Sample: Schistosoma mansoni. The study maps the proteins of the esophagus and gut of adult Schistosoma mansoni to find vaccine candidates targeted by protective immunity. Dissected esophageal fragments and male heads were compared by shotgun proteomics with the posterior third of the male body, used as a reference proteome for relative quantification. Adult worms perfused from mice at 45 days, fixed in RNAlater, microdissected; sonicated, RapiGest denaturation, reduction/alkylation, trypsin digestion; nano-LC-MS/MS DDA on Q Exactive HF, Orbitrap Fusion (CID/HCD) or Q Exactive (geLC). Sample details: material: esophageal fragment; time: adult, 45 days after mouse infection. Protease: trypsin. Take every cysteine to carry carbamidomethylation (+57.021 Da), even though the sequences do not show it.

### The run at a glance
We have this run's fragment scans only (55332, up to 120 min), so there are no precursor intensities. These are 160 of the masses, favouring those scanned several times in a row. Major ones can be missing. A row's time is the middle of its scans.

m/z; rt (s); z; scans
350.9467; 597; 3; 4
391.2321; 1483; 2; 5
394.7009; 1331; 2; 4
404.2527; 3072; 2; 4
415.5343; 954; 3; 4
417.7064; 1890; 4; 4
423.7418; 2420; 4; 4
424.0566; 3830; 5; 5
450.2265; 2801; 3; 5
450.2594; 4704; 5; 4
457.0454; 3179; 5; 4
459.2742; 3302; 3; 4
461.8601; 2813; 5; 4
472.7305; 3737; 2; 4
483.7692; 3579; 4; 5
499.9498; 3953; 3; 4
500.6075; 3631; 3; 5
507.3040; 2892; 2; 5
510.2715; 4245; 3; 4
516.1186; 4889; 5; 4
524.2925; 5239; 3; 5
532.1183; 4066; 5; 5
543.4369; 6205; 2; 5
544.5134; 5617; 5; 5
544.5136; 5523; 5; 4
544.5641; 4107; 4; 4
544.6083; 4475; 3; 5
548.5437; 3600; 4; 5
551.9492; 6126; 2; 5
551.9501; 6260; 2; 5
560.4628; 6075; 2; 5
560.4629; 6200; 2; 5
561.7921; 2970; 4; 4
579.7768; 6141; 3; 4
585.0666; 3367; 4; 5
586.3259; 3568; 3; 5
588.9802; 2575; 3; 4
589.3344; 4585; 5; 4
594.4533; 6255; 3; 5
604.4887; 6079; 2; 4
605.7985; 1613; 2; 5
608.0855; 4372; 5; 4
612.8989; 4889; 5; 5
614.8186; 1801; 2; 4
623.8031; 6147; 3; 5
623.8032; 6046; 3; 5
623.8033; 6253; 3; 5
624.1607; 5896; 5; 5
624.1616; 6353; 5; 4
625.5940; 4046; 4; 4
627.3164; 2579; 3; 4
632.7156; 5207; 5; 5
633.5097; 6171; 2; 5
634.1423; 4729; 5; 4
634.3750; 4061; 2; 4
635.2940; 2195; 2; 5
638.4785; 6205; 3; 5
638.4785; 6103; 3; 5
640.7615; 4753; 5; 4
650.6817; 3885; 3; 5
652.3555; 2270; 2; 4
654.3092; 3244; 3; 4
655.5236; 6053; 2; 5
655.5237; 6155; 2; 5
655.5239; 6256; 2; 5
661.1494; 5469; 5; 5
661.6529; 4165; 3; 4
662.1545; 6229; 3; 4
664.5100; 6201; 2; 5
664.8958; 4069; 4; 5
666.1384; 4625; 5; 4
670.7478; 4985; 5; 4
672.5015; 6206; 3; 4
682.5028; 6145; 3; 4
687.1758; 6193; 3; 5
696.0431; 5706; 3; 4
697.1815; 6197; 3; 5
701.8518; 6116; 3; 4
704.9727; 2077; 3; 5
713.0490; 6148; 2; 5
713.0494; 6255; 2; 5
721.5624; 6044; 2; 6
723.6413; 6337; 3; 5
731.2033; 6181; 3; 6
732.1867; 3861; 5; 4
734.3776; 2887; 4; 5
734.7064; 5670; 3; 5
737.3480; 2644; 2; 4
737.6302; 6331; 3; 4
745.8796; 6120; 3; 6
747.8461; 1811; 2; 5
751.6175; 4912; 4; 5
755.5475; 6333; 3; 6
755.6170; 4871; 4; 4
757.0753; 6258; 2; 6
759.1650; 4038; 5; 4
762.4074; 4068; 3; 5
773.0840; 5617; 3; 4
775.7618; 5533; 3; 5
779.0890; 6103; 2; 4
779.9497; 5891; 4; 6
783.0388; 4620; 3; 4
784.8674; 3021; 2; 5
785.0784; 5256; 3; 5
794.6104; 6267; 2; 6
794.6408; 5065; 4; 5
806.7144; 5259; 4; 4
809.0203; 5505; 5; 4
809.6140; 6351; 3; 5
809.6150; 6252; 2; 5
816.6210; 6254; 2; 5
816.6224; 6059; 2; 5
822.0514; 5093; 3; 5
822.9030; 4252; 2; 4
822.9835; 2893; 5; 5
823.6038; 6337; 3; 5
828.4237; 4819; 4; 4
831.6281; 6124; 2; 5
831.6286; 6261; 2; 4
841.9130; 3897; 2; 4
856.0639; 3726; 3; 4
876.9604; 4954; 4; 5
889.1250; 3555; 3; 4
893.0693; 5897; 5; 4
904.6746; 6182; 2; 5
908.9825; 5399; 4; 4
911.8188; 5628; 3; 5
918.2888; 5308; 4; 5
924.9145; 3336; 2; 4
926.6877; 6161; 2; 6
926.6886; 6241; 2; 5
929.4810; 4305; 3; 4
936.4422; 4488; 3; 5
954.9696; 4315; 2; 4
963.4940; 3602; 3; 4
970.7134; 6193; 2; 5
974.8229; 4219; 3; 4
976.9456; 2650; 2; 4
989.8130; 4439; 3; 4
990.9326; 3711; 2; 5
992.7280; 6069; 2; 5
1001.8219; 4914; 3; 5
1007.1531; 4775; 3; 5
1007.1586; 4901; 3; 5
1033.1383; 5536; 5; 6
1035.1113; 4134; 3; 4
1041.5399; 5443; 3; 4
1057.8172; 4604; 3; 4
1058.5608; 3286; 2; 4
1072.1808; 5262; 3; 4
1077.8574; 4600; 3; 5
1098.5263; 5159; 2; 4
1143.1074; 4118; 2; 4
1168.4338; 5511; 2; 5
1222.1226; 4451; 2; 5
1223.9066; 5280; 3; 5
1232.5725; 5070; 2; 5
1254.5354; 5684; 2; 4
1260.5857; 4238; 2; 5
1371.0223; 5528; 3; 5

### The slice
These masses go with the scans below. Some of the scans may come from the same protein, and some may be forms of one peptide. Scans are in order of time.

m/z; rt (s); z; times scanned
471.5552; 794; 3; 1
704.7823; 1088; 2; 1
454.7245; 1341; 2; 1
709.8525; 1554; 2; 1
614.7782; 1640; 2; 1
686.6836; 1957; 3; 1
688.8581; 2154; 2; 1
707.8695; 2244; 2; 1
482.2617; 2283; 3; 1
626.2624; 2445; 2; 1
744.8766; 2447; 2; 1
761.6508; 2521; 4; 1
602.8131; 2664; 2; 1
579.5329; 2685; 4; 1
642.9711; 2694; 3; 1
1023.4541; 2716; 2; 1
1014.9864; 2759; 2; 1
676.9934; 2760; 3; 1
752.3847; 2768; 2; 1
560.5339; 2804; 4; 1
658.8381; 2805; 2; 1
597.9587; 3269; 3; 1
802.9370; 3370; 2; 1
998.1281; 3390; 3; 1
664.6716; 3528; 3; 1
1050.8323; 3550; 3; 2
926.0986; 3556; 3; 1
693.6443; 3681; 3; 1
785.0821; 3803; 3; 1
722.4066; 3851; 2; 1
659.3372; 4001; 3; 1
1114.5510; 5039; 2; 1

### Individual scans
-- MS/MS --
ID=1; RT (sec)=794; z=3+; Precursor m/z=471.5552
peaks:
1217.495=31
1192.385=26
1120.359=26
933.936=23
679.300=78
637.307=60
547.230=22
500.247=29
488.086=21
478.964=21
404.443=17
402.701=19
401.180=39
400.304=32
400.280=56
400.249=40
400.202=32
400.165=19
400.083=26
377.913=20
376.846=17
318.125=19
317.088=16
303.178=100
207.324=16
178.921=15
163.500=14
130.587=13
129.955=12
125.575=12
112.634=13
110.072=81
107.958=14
What it could be:
- ERDVHPSSSDQR: very likely, 90%
Protein: Putative p30 dbc protein (A0A3Q0KUN0)
Identified fragments: 110.07 H immonium | 303.18 y2 | 401.18 b3 | 500.25 b4 | 547.23 b10-NH3++ | 637.31 b5 | 679.30 y6

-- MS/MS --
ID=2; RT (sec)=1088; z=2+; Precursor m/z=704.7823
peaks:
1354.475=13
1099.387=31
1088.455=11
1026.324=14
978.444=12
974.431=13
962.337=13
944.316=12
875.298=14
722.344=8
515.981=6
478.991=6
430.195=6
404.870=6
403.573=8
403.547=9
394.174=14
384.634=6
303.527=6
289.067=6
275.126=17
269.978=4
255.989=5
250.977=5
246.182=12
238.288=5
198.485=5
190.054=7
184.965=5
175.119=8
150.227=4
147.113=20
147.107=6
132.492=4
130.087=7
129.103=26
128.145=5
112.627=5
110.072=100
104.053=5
What it could be: no peptide assigned

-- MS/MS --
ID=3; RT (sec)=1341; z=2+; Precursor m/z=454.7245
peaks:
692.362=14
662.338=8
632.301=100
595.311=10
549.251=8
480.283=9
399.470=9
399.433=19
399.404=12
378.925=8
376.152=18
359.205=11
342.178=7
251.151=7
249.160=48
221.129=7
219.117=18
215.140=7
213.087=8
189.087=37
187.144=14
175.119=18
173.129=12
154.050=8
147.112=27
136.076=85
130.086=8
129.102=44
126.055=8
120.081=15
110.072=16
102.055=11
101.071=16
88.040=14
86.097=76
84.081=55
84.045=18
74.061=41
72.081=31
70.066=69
What it could be:
- SEPDYVAK: very likely, 90%
Protein: Putative p30 dbc protein (A0A3Q0KUN0)
Identified fragments: 70.07 P immonium | 72.08 V immonium | 84.05 E-H2O immonium | 84.08 K-NH3 immonium | 88.04 D immonium | 102.06 E immonium | 129.10 y1-H2O | 130.09 y1-NH3 | 136.08 Y immonium | 147.11 y1 | 189.09 a2 | 376.15 int PDY | 480.28 y4 | 595.31 y5 | 692.36 y6

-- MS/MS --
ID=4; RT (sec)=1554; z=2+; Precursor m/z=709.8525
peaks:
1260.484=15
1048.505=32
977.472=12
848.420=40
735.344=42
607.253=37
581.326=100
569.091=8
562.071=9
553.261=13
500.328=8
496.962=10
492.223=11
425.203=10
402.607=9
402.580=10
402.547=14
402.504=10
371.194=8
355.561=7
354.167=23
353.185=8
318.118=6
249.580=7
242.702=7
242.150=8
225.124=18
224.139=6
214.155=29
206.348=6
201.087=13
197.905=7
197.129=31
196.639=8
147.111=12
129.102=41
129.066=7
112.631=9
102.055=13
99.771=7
What it could be:
- QLEAELKDCNAK: near certain, 99%
Protein: Paramyosin (A0A3Q0KEE5)
Identified fragments: 102.06 E immonium | 129.10 y1-H2O | 147.11 y1 | 201.09 int EA | 214.16 a2 | 224.14 b2-H2O | 225.12 b2-NH3 | 242.15 b2 | 353.19 b3-H2O | 354.17 b3-NH3 | 371.19 b3 | 425.20 b4-NH3 | 492.22 y4 | 553.26 b5-H2O | 607.25 y5 | 735.34 y6 | 848.42 y7 | 977.47 y8 | 1048.51 y9

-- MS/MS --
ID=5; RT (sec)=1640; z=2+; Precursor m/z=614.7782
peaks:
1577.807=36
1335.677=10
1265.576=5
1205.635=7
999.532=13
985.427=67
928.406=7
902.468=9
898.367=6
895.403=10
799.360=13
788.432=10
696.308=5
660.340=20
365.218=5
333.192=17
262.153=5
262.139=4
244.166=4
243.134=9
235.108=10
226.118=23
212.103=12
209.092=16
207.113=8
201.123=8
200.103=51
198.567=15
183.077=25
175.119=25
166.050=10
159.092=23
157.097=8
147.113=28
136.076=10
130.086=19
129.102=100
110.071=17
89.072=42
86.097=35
What it could be:
- DKGEESSYWK: near certain, 99%
Protein: Putative p30 dbc protein (A0A3Q0KUN0)
Identified fragments: 129.10 y1-H2O | 130.09 y1-NH3 | 136.08 Y immonium | 147.11 y1 | 159.09 W immonium | 226.12 b2-H2O | 333.19 y2 | 799.36 y6 | 928.41 y7 | 985.43 y8

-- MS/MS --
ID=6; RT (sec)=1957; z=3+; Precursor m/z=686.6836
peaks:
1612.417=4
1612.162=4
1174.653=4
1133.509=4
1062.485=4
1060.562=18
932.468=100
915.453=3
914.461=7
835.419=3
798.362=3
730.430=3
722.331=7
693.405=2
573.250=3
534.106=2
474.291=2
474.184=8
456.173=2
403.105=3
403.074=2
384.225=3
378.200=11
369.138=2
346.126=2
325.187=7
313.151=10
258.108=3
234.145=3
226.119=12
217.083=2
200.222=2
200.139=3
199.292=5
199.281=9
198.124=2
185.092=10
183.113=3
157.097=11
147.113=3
What it could be:
- SPQVSEEQIKPLNTESGSK: near certain, 99%
Protein: Putative p30 dbc protein (A0A3Q0KUN0)
Identified fragments: 147.11 y1 | 157.10 a2 | 185.09 b2 | 198.12 int PQ-CO | 217.08 int SE | 226.12 int PQ | 234.15 y2 | 258.11 int EQ | 313.15 b3 | 325.19 int PQV | 346.13 int SEE | 378.20 y4 | 474.18 int SEEQ | 722.33 y7 | 835.42 y8 | 914.46 y9-H2O | 932.47 y9 | 1060.56 y10

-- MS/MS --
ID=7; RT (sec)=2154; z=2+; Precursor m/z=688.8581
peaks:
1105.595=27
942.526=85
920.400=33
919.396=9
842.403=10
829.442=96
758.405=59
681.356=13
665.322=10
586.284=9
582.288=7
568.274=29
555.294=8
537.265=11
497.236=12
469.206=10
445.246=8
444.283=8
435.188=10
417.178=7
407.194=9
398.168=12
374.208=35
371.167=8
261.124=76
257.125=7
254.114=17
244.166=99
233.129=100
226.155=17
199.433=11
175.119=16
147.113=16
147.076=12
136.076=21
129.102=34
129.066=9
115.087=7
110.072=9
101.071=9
What it could be:
- SSPYLAGQETVPK: near certain, 99%
Protein: Putative p30 dbc protein (A0A3Q0KUN0)
Identified fragments: 101.07 Q immonium | 129.07 int AG | 129.10 y1-H2O | 136.08 Y immonium | 147.08 a2 | 147.11 y1 | 226.16 y2-H2O | 233.13 int PY-CO | 244.17 y2 | 254.11 b3-H2O | 257.13 int AGQ | 261.12 int PY | 374.21 int PYL | 407.19 a4 | 417.18 b4-H2O | 435.19 b4 | 444.28 y4 | 445.25 int PYLA | 758.41 y7 | 829.44 y8 | 942.53 y9 | 1105.60 y10

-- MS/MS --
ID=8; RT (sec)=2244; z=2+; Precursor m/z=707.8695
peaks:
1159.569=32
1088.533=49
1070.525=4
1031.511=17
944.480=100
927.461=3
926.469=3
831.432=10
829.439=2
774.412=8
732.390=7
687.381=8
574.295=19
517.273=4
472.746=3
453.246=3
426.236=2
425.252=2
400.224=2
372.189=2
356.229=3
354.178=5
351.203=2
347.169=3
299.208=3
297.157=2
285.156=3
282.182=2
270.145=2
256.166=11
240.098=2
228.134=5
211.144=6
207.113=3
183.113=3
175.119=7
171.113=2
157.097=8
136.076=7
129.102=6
What it could be: no confident match

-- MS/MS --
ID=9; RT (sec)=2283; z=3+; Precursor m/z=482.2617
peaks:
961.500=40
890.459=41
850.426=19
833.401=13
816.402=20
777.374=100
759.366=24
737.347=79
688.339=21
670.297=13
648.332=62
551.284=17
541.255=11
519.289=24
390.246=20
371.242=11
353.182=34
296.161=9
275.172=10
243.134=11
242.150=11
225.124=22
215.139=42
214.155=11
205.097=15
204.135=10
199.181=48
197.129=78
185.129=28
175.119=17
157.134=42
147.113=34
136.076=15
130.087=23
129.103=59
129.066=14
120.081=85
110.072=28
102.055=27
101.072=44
What it could be:
- ELQLALEEESRK: near certain, 99%
Protein: Paramyosin (A0A3Q0KEE5)
Identified fragments: 101.07 Q immonium | 102.06 a1 | 129.10 y1-H2O | 130.09 y1-NH3 | 147.11 y1 | 157.13 int LA-CO | 185.13 int LA | 214.16 int LQ-CO | 215.14 a2 | 225.12 b2-H2O | 242.15 int LQ | 243.13 b2 | 353.18 b3-H2O | 390.25 y3 | 519.29 y4 | 648.33 y5 | 759.37 y6-H2O | 777.37 y6 | 890.46 y7 | 961.50 y8

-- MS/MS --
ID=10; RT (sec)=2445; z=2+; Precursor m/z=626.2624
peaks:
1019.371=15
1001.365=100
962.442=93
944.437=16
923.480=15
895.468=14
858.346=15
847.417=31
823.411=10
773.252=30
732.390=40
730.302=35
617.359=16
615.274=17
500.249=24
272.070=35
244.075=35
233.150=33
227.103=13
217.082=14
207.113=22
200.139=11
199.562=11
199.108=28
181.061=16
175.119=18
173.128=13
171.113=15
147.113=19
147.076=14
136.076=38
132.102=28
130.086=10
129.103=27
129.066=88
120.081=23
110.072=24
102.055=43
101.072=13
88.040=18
What it could be:
- ECDDDRLDTL: near certain, 99%
Protein: Sm protein F (G4VBP6)
Identified fragments: 88.04 D immonium | 102.06 a1 | 132.10 y1 | 217.08 int DT | 233.15 y2 | 272.07 b2-H2O | 500.25 int DDRL | 617.36 y5 | 732.39 y6 | 773.25 b6-H2O | 847.42 y7 | 944.44 y8-H2O | 962.44 y8 | 1001.37 b8-H2O | 1019.37 b8

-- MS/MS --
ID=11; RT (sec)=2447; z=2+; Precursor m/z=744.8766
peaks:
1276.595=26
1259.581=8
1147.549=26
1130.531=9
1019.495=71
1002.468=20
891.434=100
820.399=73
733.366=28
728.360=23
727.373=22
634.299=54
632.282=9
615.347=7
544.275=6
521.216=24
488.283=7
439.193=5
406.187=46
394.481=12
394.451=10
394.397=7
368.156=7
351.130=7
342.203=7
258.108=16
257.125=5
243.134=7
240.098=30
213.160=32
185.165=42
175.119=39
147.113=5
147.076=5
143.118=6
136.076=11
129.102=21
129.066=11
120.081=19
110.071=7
What it could be:
- VLEQQASVLDACR: near certain, 99%
Protein: Putative p30 dbc protein (A0A3Q0KUN0)
Identified fragments: 175.12 y1 | 185.17 a2 | 213.16 b2 | 240.10 int EQ-H2O | 243.13 int LE | 257.13 int QQ | 258.11 int EQ | 342.20 b3 | 406.19 y3 | 521.22 y4 | 634.30 y5 | 733.37 y6 | 820.40 y7 | 891.43 y8 | 1002.47 y9-NH3 | 1019.50 y9 | 1130.53 y10-NH3 | 1147.55 y10 | 1276.60 y11

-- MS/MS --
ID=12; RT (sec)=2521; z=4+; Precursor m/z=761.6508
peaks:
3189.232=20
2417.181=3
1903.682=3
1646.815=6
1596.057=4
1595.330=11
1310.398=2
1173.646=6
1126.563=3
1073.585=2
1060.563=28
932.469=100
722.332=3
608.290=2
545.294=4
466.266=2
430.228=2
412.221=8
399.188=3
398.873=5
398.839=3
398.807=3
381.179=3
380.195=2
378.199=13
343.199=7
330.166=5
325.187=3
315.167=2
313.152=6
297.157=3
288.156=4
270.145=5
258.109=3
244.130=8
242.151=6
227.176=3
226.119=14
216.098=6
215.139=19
Relative to scan 6, this peptide measures about 985.55 Da heavier. Recurring here: scan 6's y4, y7, y9 and y10.
What it could be:
- TLQSVTIDKSPQVSEEQIKPLNTESGSK: very likely, 90%
Protein: Putative p30 dbc protein (A0A3Q0KUN0)
Identified fragments: 215.14 b2 | 216.10 int QS | 226.12 int PQ | 242.15 int LQ | 244.13 int DK | 258.11 int EQ | 270.15 int SVT-H2O | 288.16 int SVT | 297.16 int QSV-H2O | 313.15 int SPQ | 315.17 int QSV | 325.19 b3-H2O | 330.17 int TID | 343.20 b3 | 378.20 y4 | 412.22 b4-H2O | 430.23 b4 | 608.29 y6 | 722.33 y7 | 932.47 y9 | 1060.56 y10 | 1073.59 b10 | 1173.65 y11 | 1646.82 y15

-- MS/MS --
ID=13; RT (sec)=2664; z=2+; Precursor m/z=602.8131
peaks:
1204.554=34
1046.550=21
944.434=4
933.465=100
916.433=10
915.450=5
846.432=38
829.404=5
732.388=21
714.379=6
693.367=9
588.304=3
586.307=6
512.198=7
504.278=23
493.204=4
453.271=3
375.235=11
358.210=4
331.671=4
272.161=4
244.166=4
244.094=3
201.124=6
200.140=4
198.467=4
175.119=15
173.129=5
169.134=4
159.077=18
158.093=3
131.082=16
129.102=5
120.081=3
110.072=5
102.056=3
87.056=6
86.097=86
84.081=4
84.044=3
What it could be:
- SALSNEVESLR: near certain, 99%
Protein: Paramyosin (A0A3Q0KEE5)
Identified fragments: 84.04 E-H2O immonium | 86.10 L/I immonium | 87.06 N immonium | 102.06 E immonium | 131.08 a2 | 158.09 y1-NH3 | 159.08 b2 | 173.13 int LS-CO | 175.12 y1 | 201.12 int LS | 244.09 int NE | 244.17 a3 | 272.16 b3 | 358.21 y3-NH3 | 375.24 y3 | 504.28 y4 | 714.38 y6-H2O | 732.39 y6 | 829.40 y7-NH3 | 846.43 y7 | 915.45 y8-H2O | 916.43 y8-NH3 | 933.47 y8 | 1046.55 y9

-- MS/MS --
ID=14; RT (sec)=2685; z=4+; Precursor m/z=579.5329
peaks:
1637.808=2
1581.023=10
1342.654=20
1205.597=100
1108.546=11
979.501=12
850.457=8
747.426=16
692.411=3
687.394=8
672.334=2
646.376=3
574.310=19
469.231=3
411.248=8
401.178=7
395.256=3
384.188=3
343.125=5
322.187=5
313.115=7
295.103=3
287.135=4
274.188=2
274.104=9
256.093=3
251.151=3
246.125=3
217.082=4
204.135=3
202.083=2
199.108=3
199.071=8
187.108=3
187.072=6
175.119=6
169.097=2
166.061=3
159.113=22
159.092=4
What it could be:
- SGESVNSQAIHPEEYLYHVR: near certain, 98%
Protein: Putative p30 dbc protein (A0A3Q0KUN0)
Identified fragments: 159.11 int SV-CO | 169.10 int SV-H2O | 175.12 y1 | 187.07 int GE | 187.11 int SV | 199.07 int ES-H2O | 202.08 int NS | 217.08 int ES | 251.15 int IH | 256.09 b3-H2O | 274.10 b3 | 274.19 y2 | 287.14 int SQA | 322.19 int AIH | 343.13 b4-H2O | 401.18 int NSQA | 411.25 y3 | 574.31 y4 | 687.39 y5 | 850.46 y6 | 979.50 y7 | 1108.55 y8 | 1205.60 y9 | 1342.65 y10 | 1637.81 y13-NH3

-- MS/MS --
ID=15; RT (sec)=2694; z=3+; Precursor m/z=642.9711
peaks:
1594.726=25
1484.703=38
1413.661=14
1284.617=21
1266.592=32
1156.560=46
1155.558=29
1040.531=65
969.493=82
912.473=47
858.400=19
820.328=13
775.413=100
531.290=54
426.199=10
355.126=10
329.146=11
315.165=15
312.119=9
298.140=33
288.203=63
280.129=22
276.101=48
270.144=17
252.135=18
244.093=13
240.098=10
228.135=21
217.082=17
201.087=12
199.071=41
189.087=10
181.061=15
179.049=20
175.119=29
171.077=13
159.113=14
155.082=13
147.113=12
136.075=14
What it could be:
- ESVQAEQDAGHMINELR: near certain, 99%
Protein: Paramyosin (A0A3Q0KEE5)
Identified fragments: 175.12 y1 | 189.09 a2 | 199.07 b2-H2O | 201.09 int AE | 217.08 b2 | 228.14 int VQ | 244.09 int QD | 288.20 y2 | 298.14 b3-H2O | 315.17 int SVQ | 329.15 int QAE | 426.20 b4-H2O | 531.29 y4 | 775.41 y6 | 912.47 y7 | 969.49 y8 | 1040.53 y9 | 1155.56 y10 | 1266.59 y11-NH3 | 1594.73 y14-NH3

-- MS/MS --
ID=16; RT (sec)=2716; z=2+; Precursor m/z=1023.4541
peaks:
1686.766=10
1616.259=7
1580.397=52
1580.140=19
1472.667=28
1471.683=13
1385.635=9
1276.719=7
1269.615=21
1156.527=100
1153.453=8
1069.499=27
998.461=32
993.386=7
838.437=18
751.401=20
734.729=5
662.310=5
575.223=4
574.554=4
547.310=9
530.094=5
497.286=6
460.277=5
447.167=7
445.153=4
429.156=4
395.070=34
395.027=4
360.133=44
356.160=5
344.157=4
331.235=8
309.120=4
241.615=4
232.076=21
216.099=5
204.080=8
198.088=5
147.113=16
What it could be:
- CAQSQSDISACSGFSEALK: near certain, 99%
Protein: CHCH domain-containing protein (G4VB03)
Identified fragments: 147.11 y1 | 198.09 int QS-H2O | 204.08 a2 | 216.10 int QS | 232.08 b2 | 331.24 y3 | 344.16 int QSQ | 360.13 b3 | 429.16 b4-H2O | 447.17 b4 | 460.28 y4 | 547.31 y5 | 575.22 b5 | 751.40 y7 | 838.44 y8 | 998.46 y9 | 1069.50 y10 | 1156.53 y11 | 1269.62 y12 | 1471.68 y14 | 1686.77 y16

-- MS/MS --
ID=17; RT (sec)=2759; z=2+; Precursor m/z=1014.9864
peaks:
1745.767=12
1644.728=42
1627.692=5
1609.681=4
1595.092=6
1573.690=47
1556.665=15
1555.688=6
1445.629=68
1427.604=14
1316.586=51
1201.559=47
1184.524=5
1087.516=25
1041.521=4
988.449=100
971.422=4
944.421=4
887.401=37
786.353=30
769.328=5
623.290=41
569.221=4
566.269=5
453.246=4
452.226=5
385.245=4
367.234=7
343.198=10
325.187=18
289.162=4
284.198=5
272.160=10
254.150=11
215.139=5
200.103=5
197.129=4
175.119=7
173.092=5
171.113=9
What it could be:
- IGLTAQEDNVTTYGNYNR: near certain, 99%
Protein: Paramyosin (A0A3Q0KEE5)
Identified fragments: 171.11 b2 | 173.09 int TA | 175.12 y1 | 197.13 int LT-H2O | 200.10 int AQ | 215.14 int LT | 254.15 int GLT-H2O | 272.16 int GLT | 284.20 b3 | 289.16 y2 | 343.20 int GLTA | 367.23 b4-H2O | 385.25 b4 | 452.23 y3 | 566.27 y4 | 623.29 y5 | 769.33 y6-NH3 | 786.35 y6 | 887.40 y7 | 971.42 y8-NH3 | 988.45 y8 | 1041.52 b10 | 1087.52 y9 | 1184.52 y10-NH3 | 1201.56 y10 | 1316.59 y11 | 1445.63 y12 | 1555.69 y13-H2O | 1556.67 y13-NH3 | 1573.69 y13 | 1627.69 y14-NH3 | 1644.73 y14 | 1745.77 y15

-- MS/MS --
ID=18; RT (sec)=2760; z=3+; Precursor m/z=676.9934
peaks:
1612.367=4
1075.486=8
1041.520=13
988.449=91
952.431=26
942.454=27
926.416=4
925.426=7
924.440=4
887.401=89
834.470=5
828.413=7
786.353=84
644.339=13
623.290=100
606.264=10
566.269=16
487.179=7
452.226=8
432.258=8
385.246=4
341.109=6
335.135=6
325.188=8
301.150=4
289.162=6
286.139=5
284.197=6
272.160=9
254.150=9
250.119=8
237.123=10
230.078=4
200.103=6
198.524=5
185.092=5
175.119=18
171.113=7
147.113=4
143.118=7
Same neutral mass as scan 17, at another charge and at about the same time. The peaks in common include scan 17's y1, y2, y3, y4, y5, y6, y7 and y8.
What it could be:
- IGLTAQEDNVTTYGNYNR: near certain, 99%
Protein: Paramyosin (A0A3Q0KEE5)
Identified fragments: 143.12 a2 | 171.11 b2 | 175.12 y1 | 200.10 int AQ | 230.08 int DN | 254.15 int GLT-H2O | 272.16 int GLT | 284.20 b3 | 289.16 y2 | 301.15 int TAQ | 335.14 int YGN | 385.25 b4 | 452.23 y3 | 487.18 int QEDN | 566.27 y4 | 606.26 y5-NH3 | 623.29 y5 | 786.35 y6 | 828.41 b8 | 887.40 y7 | 924.44 b9-H2O | 925.43 b9-NH3 | 942.45 b9 | 988.45 y8 | 1041.52 b10

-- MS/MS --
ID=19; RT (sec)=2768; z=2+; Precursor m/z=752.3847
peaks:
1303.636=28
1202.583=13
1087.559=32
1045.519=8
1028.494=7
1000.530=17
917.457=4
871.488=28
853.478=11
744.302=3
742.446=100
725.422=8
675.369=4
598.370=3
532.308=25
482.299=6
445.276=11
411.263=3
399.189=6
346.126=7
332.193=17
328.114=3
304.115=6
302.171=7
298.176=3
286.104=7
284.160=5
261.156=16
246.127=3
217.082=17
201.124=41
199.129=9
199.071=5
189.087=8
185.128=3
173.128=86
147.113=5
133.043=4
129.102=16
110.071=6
What it could be:
- SLTDSEEPLSLANK: near certain, 99%
Protein: Putative p30 dbc protein (A0A3Q0KUN0)
Identified fragments: 129.10 y1-H2O | 147.11 y1 | 173.13 a2 | 185.13 int LA | 189.09 int TD-CO | 199.07 int TD-H2O | 201.12 b2 | 217.08 int TD | 261.16 y2 | 284.16 b3-H2O | 286.10 int TDS-H2O | 298.18 int PLS | 302.17 b3 | 304.12 int TDS | 328.11 int SEE-H2O | 332.19 y3 | 346.13 int SEE | 399.19 b4-H2O | 411.26 int PLSL | 445.28 y4 | 482.30 int PLSLA | 532.31 y5 | 725.42 y7-NH3 | 742.45 y7 | 744.30 b7-H2O | 853.48 y8-H2O | 871.49 y8 | 1000.53 y9 | 1087.56 y10 | 1202.58 y11 | 1303.64 y12

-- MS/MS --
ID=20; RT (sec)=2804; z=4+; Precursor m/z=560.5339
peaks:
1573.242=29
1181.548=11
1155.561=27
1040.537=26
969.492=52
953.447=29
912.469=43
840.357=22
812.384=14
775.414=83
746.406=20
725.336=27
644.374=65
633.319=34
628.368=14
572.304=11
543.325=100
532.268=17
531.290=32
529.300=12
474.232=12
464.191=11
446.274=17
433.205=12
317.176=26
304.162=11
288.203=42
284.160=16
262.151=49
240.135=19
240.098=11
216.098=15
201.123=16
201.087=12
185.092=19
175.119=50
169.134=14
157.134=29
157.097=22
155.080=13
Relative to scan 15, this peptide measures about 312.22 Da heavier. The peaks in common include that scan's y1, y2, y4, y6, y7, y8, y9 and y10. Shifted by that mass: that scan's b2 to 529.30 (b5 here).
What it could be:
- ALKESVQAEQDAGHMINELR: near certain, 99%
Protein: Paramyosin (A0A3Q0KEE5)
Identified fragments: 157.13 a2 | 175.12 y1 | 201.09 int AE | 288.20 y2 | 529.30 b5 | 531.29 y4 | 628.37 b6 | 644.37 y5 | 775.41 y6 | 912.47 y7 | 969.49 y8 | 1040.54 y9 | 1155.56 y10

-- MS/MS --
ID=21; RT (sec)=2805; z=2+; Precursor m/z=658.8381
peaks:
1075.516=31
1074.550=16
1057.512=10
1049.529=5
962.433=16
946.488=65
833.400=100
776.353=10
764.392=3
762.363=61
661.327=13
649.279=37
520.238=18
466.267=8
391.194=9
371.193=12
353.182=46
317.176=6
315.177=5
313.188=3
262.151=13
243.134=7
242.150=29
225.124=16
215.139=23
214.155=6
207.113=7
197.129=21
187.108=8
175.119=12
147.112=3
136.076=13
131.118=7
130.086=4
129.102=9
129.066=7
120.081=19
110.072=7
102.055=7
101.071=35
Relative to scan 9, this peptide measures about 128.10 Da lighter. The peaks in common include scan 9's b2. Shifted by that mass: that scan's y3 to 262.15 (y2 here), y4 to 391.19 (y3 here), y5 to 520.24 (y4 here), y6 to 649.28 (y5 here), y7 to 762.36 (y6 here).
What it could be:
- ELQLALEEESR: near certain, 99%
Protein: Paramyosin (A0A3Q0KEE5)
Identified fragments: 101.07 Q immonium | 102.06 a1 | 175.12 y1 | 214.16 int LQ-CO | 215.14 a2 | 225.12 b2-H2O | 242.15 int LQ | 243.13 b2 | 262.15 y2 | 313.19 int QLA | 353.18 b3-H2O | 371.19 b3 | 391.19 y3 | 466.27 b4-H2O | 520.24 y4 | 649.28 y5 | 762.36 y6 | 833.40 y7 | 946.49 y8 | 1057.51 y9-NH3 | 1074.55 y9

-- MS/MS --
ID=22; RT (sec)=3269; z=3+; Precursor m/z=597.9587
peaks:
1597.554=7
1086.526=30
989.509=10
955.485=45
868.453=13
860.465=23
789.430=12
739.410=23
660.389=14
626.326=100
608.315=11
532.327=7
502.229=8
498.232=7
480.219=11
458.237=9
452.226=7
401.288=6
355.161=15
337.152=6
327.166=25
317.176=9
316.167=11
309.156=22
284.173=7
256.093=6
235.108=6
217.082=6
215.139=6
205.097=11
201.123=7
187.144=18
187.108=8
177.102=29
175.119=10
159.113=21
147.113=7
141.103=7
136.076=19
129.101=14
What it could be:
- EGSVFSVMSELPASSHK: near certain, 99%
Protein: Paramyosin (A0A3Q0KEE5)
Identified fragments: 129.10 y1-H2O | 147.11 y1 | 159.11 int SV-CO | 177.10 y3-H2O++ | 187.11 int SV | 217.08 int SE | 235.11 int FS | 256.09 b3-H2O | 284.17 y2 | 355.16 b4-H2O | 458.24 y4 | 480.22 int PASSH | 502.23 b5-H2O | 608.32 y6-H2O | 626.33 y6 | 739.41 y7 | 868.45 y8 | 955.49 y9 | 1086.53 y10

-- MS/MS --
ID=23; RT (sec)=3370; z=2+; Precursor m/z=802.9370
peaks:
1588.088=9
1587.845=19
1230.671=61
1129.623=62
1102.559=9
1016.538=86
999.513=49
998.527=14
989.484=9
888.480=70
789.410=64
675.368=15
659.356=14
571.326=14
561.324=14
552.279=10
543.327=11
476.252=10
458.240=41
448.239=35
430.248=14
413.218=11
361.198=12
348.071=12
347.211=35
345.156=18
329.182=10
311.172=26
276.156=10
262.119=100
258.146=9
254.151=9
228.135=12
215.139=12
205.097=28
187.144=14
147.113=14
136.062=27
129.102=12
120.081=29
What it could be:
- FGGLTIQVNNLTAEK: near certain, 99%
Protein: Paramyosin (A0A3Q0KEE5)
Identified fragments: 120.08 F immonium | 129.10 y1-H2O | 147.11 y1 | 187.14 int LT-CO | 205.10 b2 | 215.14 int LT | 228.14 int QV | 258.15 y2-H2O | 262.12 b3 | 276.16 y2 | 329.18 y3-H2O | 448.24 y4 | 458.24 b5-H2O | 476.25 b5 | 561.32 y5 | 571.33 b6-H2O | 675.37 y6 | 789.41 y7 | 888.48 y8 | 998.53 y9-H2O | 999.51 y9-NH3 | 1016.54 y9 | 1129.62 y10 | 1230.67 y11

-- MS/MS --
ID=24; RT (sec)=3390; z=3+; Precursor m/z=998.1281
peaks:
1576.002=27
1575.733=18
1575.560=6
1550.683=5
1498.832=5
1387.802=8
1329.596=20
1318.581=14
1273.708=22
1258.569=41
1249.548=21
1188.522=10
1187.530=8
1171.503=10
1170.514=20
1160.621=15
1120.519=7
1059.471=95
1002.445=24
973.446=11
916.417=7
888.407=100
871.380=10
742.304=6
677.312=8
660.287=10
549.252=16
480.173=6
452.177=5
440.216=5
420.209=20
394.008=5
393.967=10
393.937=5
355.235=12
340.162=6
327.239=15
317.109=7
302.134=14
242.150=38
What it could be:
- VAAISETEDGFESVDLAAQGNPNQEGTDK: near certain, 99%
Protein: Putative p30 dbc protein (A0A3Q0KUN0)
Identified fragments: 242.15 b3 | 302.13 int SVD | 327.24 a4 | 340.16 int PNQ | 355.24 b4 | 420.21 y4 | 549.25 y5 | 660.29 y6-NH3 | 677.31 y6 | 871.38 y8-NH3 | 888.41 y8 | 916.42 b9 | 973.45 b10 | 1002.45 y9 | 1059.47 y10 | 1120.52 b11 | 1170.51 y11-NH3 | 1187.53 y11 | 1249.55 b12 | 1258.57 y12 | 1318.58 b13-H2O | 1329.60 y13 | 1550.68 b15
Likely also present: DSNYQLLNSVQQSLEKK, charge 2, m/z 997.52; its peaks: 317.11 b3 | 480.17 b4 | 1160.62 y10 | 1273.71 y11

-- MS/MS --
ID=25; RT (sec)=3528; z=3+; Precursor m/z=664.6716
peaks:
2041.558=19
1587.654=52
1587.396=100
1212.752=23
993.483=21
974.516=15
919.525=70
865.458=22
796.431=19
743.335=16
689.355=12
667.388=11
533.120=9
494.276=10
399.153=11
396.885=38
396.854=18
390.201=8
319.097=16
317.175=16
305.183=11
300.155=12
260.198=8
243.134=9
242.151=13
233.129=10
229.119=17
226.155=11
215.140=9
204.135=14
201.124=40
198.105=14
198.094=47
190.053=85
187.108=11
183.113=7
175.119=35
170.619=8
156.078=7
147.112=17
What it could be:
- (ac)-M(ox)EVAMNNPKPFLSGITGK: very likely, 90%
Protein: Sm protein F (G4VBP6)
Identified fragments: 147.11 y1 | 187.11 y2-NH3 | 190.05 b1 | 201.12 y4-NH3++ | 204.14 y2 | 300.16 int EVA | 305.18 y3 | 319.10 b2 | 919.53 y9

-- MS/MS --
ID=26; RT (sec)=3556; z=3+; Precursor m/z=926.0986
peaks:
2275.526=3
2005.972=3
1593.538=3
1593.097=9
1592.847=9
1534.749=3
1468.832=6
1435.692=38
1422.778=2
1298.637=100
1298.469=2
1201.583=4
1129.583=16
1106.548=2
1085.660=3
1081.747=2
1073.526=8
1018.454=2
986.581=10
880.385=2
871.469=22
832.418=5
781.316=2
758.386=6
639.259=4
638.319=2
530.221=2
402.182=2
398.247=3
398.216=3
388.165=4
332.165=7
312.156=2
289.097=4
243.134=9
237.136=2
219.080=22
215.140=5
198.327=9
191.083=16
What it could be:
- SMIESYELCQVHPQSDIGYYSLR at M+1: very likely, 90%
Protein: START domain-containing protein (A0A5K4F590)
Identified fragments: 191.08 a2 | 215.14 int IE-CO | 219.08 b2 | 237.14 int VH | 243.13 int IE | 289.10 int CQ | 332.17 b3 | 388.17 int CQV | 402.18 int LCQ | 530.22 b5-H2O | 758.39 y6 | 871.47 y7 | 1073.53 y9 | 1201.58 y10 | 1298.64 y11 | 1435.69 y12 | 1534.75 y13

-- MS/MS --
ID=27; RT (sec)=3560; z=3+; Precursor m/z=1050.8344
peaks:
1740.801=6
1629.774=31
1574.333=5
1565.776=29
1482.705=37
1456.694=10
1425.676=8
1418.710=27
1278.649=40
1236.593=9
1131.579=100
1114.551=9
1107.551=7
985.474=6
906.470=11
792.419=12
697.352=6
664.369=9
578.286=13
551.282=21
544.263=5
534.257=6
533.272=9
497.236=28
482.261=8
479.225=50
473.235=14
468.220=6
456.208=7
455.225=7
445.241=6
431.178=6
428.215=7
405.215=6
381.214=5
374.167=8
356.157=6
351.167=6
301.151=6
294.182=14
What it could be:
- TEEALVPCNVDKDASTAIESDITLSTNEK: very likely, 90%
Protein: Putative p30 dbc protein (A0A3Q0KUN0)
Identified fragments: 431.18 b4 | 473.24 y4-H2O | 544.26 b5 | 578.29 y5 | 792.42 y7 | 1107.55 y10 | 1236.59 y11 | 1629.77 b15
Likely also present: ATSNVFGM(ox)FPQNQIQEFK, charge 2, m/z 1051.50; its peaks: 294.18 y2 | 374.17 b4 | 551.28 y4 | 664.37 y5 | 906.47 y7 | 1131.58 y9 | 1278.65 y10 | 1482.71 y12

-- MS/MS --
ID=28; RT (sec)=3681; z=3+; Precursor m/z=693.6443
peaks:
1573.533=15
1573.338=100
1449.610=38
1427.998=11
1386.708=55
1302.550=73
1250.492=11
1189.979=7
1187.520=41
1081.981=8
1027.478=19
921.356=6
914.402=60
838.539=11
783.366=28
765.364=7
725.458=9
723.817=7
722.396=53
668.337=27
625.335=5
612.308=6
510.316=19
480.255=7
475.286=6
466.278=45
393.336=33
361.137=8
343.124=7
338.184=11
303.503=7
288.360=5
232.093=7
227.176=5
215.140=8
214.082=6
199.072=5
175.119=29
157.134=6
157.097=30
What it could be:
- GVSGSELFDCIMDSDYRK: near certain, 99%
Protein: START domain-containing protein (A0A5K4F590)
Identified fragments: 157.10 b2 | 214.08 int SGS-H2O | 232.09 int SGS | 361.14 int SGSE | 466.28 y3 | 612.31 b7-H2O | 668.34 y5 | 765.36 y6-H2O | 783.37 y6 | 914.40 y7 | 1027.48 y8 | 1187.52 y9 | 1302.55 y10 | 1449.61 y11

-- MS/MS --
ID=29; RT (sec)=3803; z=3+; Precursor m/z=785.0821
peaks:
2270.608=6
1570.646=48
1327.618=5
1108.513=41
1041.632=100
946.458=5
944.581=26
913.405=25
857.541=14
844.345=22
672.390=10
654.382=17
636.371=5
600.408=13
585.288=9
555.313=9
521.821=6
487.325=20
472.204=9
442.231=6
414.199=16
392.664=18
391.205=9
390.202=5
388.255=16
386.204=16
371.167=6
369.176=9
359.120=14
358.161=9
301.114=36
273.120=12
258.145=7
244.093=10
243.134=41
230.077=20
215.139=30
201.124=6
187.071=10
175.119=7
What it could be:
- GGDAILDDQIDAQPSGSIIVLQK: very likely, 90%
Protein: Putative p30 dbc protein (A0A3Q0KUN0)
Identified fragments: 230.08 b3 | 244.09 int GDA | 258.15 y2-NH3 | 273.12 a4 | 301.11 b4 | 359.12 int DDQ | 386.20 a5 | 388.26 y3 | 414.20 b5 | 442.23 int PSGSI | 472.20 int LDDQ | 487.33 y4 | 555.31 int PSGSII | 600.41 y5 | 857.54 y8 | 944.58 y9 | 1041.63 y10

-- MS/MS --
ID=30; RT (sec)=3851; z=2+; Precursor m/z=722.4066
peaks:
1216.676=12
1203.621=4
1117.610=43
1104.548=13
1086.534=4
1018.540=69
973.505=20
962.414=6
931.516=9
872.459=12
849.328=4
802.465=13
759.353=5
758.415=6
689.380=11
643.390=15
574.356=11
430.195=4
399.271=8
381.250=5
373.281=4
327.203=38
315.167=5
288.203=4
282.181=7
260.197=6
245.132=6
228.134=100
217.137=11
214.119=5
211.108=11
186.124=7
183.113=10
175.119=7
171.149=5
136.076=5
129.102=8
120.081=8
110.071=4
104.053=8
What it could be:
- LNVVSELDSNLLK: near certain, 99%
Protein: Putative p30 dbc protein (A0A3Q0KUN0)
Identified fragments: 129.10 y1-H2O | 186.12 int NV-CO | 211.11 b2-NH3 | 214.12 int NV | 228.13 b2 | 260.20 y2 | 315.17 int SNL | 327.20 b3 | 373.28 y3 | 430.20 int LDSN | 574.36 y5 | 689.38 y6 | 802.47 y7 | 931.52 y8 | 1018.54 y9 | 1117.61 y10 | 1216.68 y11
Likely also present: MLMDPM(ox)GGIVMTNDGNAILR, charge 3, m/z 722.34; its peaks: 175.12 y1 | 245.13 b2 | 288.20 y2 | 643.39 y6 | 758.42 y7 | 849.33 b8 | 872.46 y8 | 962.41 b9 | 973.51 y9 | 1104.55 y10 | 1203.62 y11

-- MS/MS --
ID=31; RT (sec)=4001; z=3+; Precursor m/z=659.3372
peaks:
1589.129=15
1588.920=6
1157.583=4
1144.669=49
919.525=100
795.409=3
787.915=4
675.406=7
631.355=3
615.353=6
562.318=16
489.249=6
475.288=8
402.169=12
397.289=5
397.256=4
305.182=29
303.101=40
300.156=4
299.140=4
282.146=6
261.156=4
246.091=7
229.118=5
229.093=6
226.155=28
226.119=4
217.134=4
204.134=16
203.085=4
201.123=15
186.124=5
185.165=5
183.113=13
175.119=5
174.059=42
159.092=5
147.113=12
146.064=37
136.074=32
Relative to scan 25, the neutral mass is about 16.00 Da lighter. Recurring here: that scan's y1, y2, y3 and y9. Moved by the same mass: scan 25's b2 to 303.10.
What it could be:
- (ac)-MEVAMNNPKPFLSGITGK: near certain, 99%
Protein: Sm protein F (G4VBP6)
Identified fragments: 146.06 a1 | 147.11 y1 | 174.06 b1 | 186.12 y2-H2O | 201.12 y4-NH3++ | 203.09 int AM | 204.13 y2 | 226.16 int PK | 229.09 int NN | 229.12 int EV | 246.09 int MN | 282.15 int EVA-H2O | 300.16 int EVA | 303.10 b2 | 305.18 y3 | 402.17 b3 | 475.29 y5 | 562.32 y6 | 615.35 int PFLSGI | 675.41 y7 | 787.92 y15++ | 919.53 y9 | 1144.67 y11

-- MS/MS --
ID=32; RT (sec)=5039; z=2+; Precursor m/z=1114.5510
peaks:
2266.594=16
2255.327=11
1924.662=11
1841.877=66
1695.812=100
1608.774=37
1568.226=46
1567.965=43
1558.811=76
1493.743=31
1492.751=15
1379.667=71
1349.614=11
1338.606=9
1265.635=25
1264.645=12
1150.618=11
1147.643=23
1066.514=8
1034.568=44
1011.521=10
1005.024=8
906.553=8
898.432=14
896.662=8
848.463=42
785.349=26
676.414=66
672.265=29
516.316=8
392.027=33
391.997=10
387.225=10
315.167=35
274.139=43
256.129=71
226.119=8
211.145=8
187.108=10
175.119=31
What it could be:
- SSVIFSDIDDDEYLLELVR: very likely, 90%
Protein: Putative p30 dbc protein (A0A3Q0KUN0)
Identified fragments: 175.12 y1 | 256.13 b3-H2O | 274.14 b3 | 387.23 b4 | 516.32 y4 | 1034.57 y8 | 1264.65 y10 | 1379.67 y11 | 1492.75 y12 | 1841.88 y15

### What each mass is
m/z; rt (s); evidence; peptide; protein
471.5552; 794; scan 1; ERDVHPSSSDQR; Putative p30 dbc protein (A0A3Q0KUN0)
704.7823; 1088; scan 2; not assigned; -
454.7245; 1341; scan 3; SEPDYVAK; Putative p30 dbc protein (A0A3Q0KUN0)
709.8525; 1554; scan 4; QLEAELKDCNAK; Paramyosin (A0A3Q0KEE5)
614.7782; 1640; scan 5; DKGEESSYWK; Putative p30 dbc protein (A0A3Q0KUN0)
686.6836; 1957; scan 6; SPQVSEEQIKPLNTESGSK; Putative p30 dbc protein (A0A3Q0KUN0)
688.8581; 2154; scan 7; SSPYLAGQETVPK; Putative p30 dbc protein (A0A3Q0KUN0)
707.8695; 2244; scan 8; not assigned; -
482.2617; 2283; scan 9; ELQLALEEESRK; Paramyosin (A0A3Q0KEE5)
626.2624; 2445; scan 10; ECDDDRLDTL; Sm protein F (G4VBP6)
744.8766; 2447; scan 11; VLEQQASVLDACR; Putative p30 dbc protein (A0A3Q0KUN0)
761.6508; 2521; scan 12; TLQSVTIDKSPQVSEEQIKPLNTESGSK; Putative p30 dbc protein (A0A3Q0KUN0)
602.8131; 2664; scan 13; SALSNEVESLR; Paramyosin (A0A3Q0KEE5)
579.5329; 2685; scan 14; SGESVNSQAIHPEEYLYHVR; Putative p30 dbc protein (A0A3Q0KUN0)
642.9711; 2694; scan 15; ESVQAEQDAGHMINELR; Paramyosin (A0A3Q0KEE5)
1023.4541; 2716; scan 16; CAQSQSDISACSGFSEALK; CHCH domain-containing protein (G4VB03)
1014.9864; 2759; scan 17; IGLTAQEDNVTTYGNYNR; Paramyosin (A0A3Q0KEE5)
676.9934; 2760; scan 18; IGLTAQEDNVTTYGNYNR; Paramyosin (A0A3Q0KEE5)
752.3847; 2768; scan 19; SLTDSEEPLSLANK; Putative p30 dbc protein (A0A3Q0KUN0)
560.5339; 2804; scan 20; ALKESVQAEQDAGHMINELR; Paramyosin (A0A3Q0KEE5)
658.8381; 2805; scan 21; ELQLALEEESR; Paramyosin (A0A3Q0KEE5)
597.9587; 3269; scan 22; EGSVFSVMSELPASSHK; Paramyosin (A0A3Q0KEE5)
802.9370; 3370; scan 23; FGGLTIQVNNLTAEK; Paramyosin (A0A3Q0KEE5)
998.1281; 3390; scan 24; VAAISETEDGFESVDLAAQGNPNQEGTDK; Putative p30 dbc protein (A0A3Q0KUN0)
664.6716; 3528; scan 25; (ac)-M(ox)EVAMNNPKPFLSGITGK; Sm protein F (G4VBP6)
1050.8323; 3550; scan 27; TEEALVPCNVDKDASTAIESDITLSTNEK; Putative p30 dbc protein (A0A3Q0KUN0)
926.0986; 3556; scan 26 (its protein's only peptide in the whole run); SMIESYELCQVHPQSDIGYYSLR at M+1; START domain-containing protein (A0A5K4F590) (rests on one peptide)
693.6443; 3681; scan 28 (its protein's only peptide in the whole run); GVSGSELFDCIMDSDYRK; START domain-containing protein (A0A5K4F590) (rests on one peptide)
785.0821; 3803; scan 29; GGDAILDDQIDAQPSGSIIVLQK; Putative p30 dbc protein (A0A3Q0KUN0)
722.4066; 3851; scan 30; LNVVSELDSNLLK; Putative p30 dbc protein (A0A3Q0KUN0)
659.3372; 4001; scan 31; (ac)-MEVAMNNPKPFLSGITGK; Sm protein F (G4VBP6)
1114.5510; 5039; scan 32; SSVIFSDIDDDEYLLELVR; Putative p30 dbc protein (A0A3Q0KUN0)

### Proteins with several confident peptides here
- Scans 1, 3, 5, 6, 7, 11, 12, 14, 19, 24, 27, 29, 30 and 32: 14 peptides of Putative p30 dbc protein (A0A3Q0KUN0). These scans cover residues 77-86, 106-117, 451-463, 496-537, 604-631, 721-728, 811-886, 950-962 and 1066-1094 of its 1107 residues.
- Scans 4, 9, 13, 15, 17, 18, 20, 21, 22 and 23: 9 peptides of Paramyosin (A0A3Q0KEE5). These scans cover residues 599-609, 633-647, 705-716, 744-755, 769-788, 840-857 and 876-892 of its 932 residues.
- Scans 10, 25 and 31: 2 peptides of Sm protein F (G4VBP6). These scans cover residues 1-18 and 75-84 of its 84 residues.
- Scans 26 and 28: 2 peptides of START domain-containing protein (A0A5K4F590). These scans cover residues 61-78 and 83-105 of its 311 residues.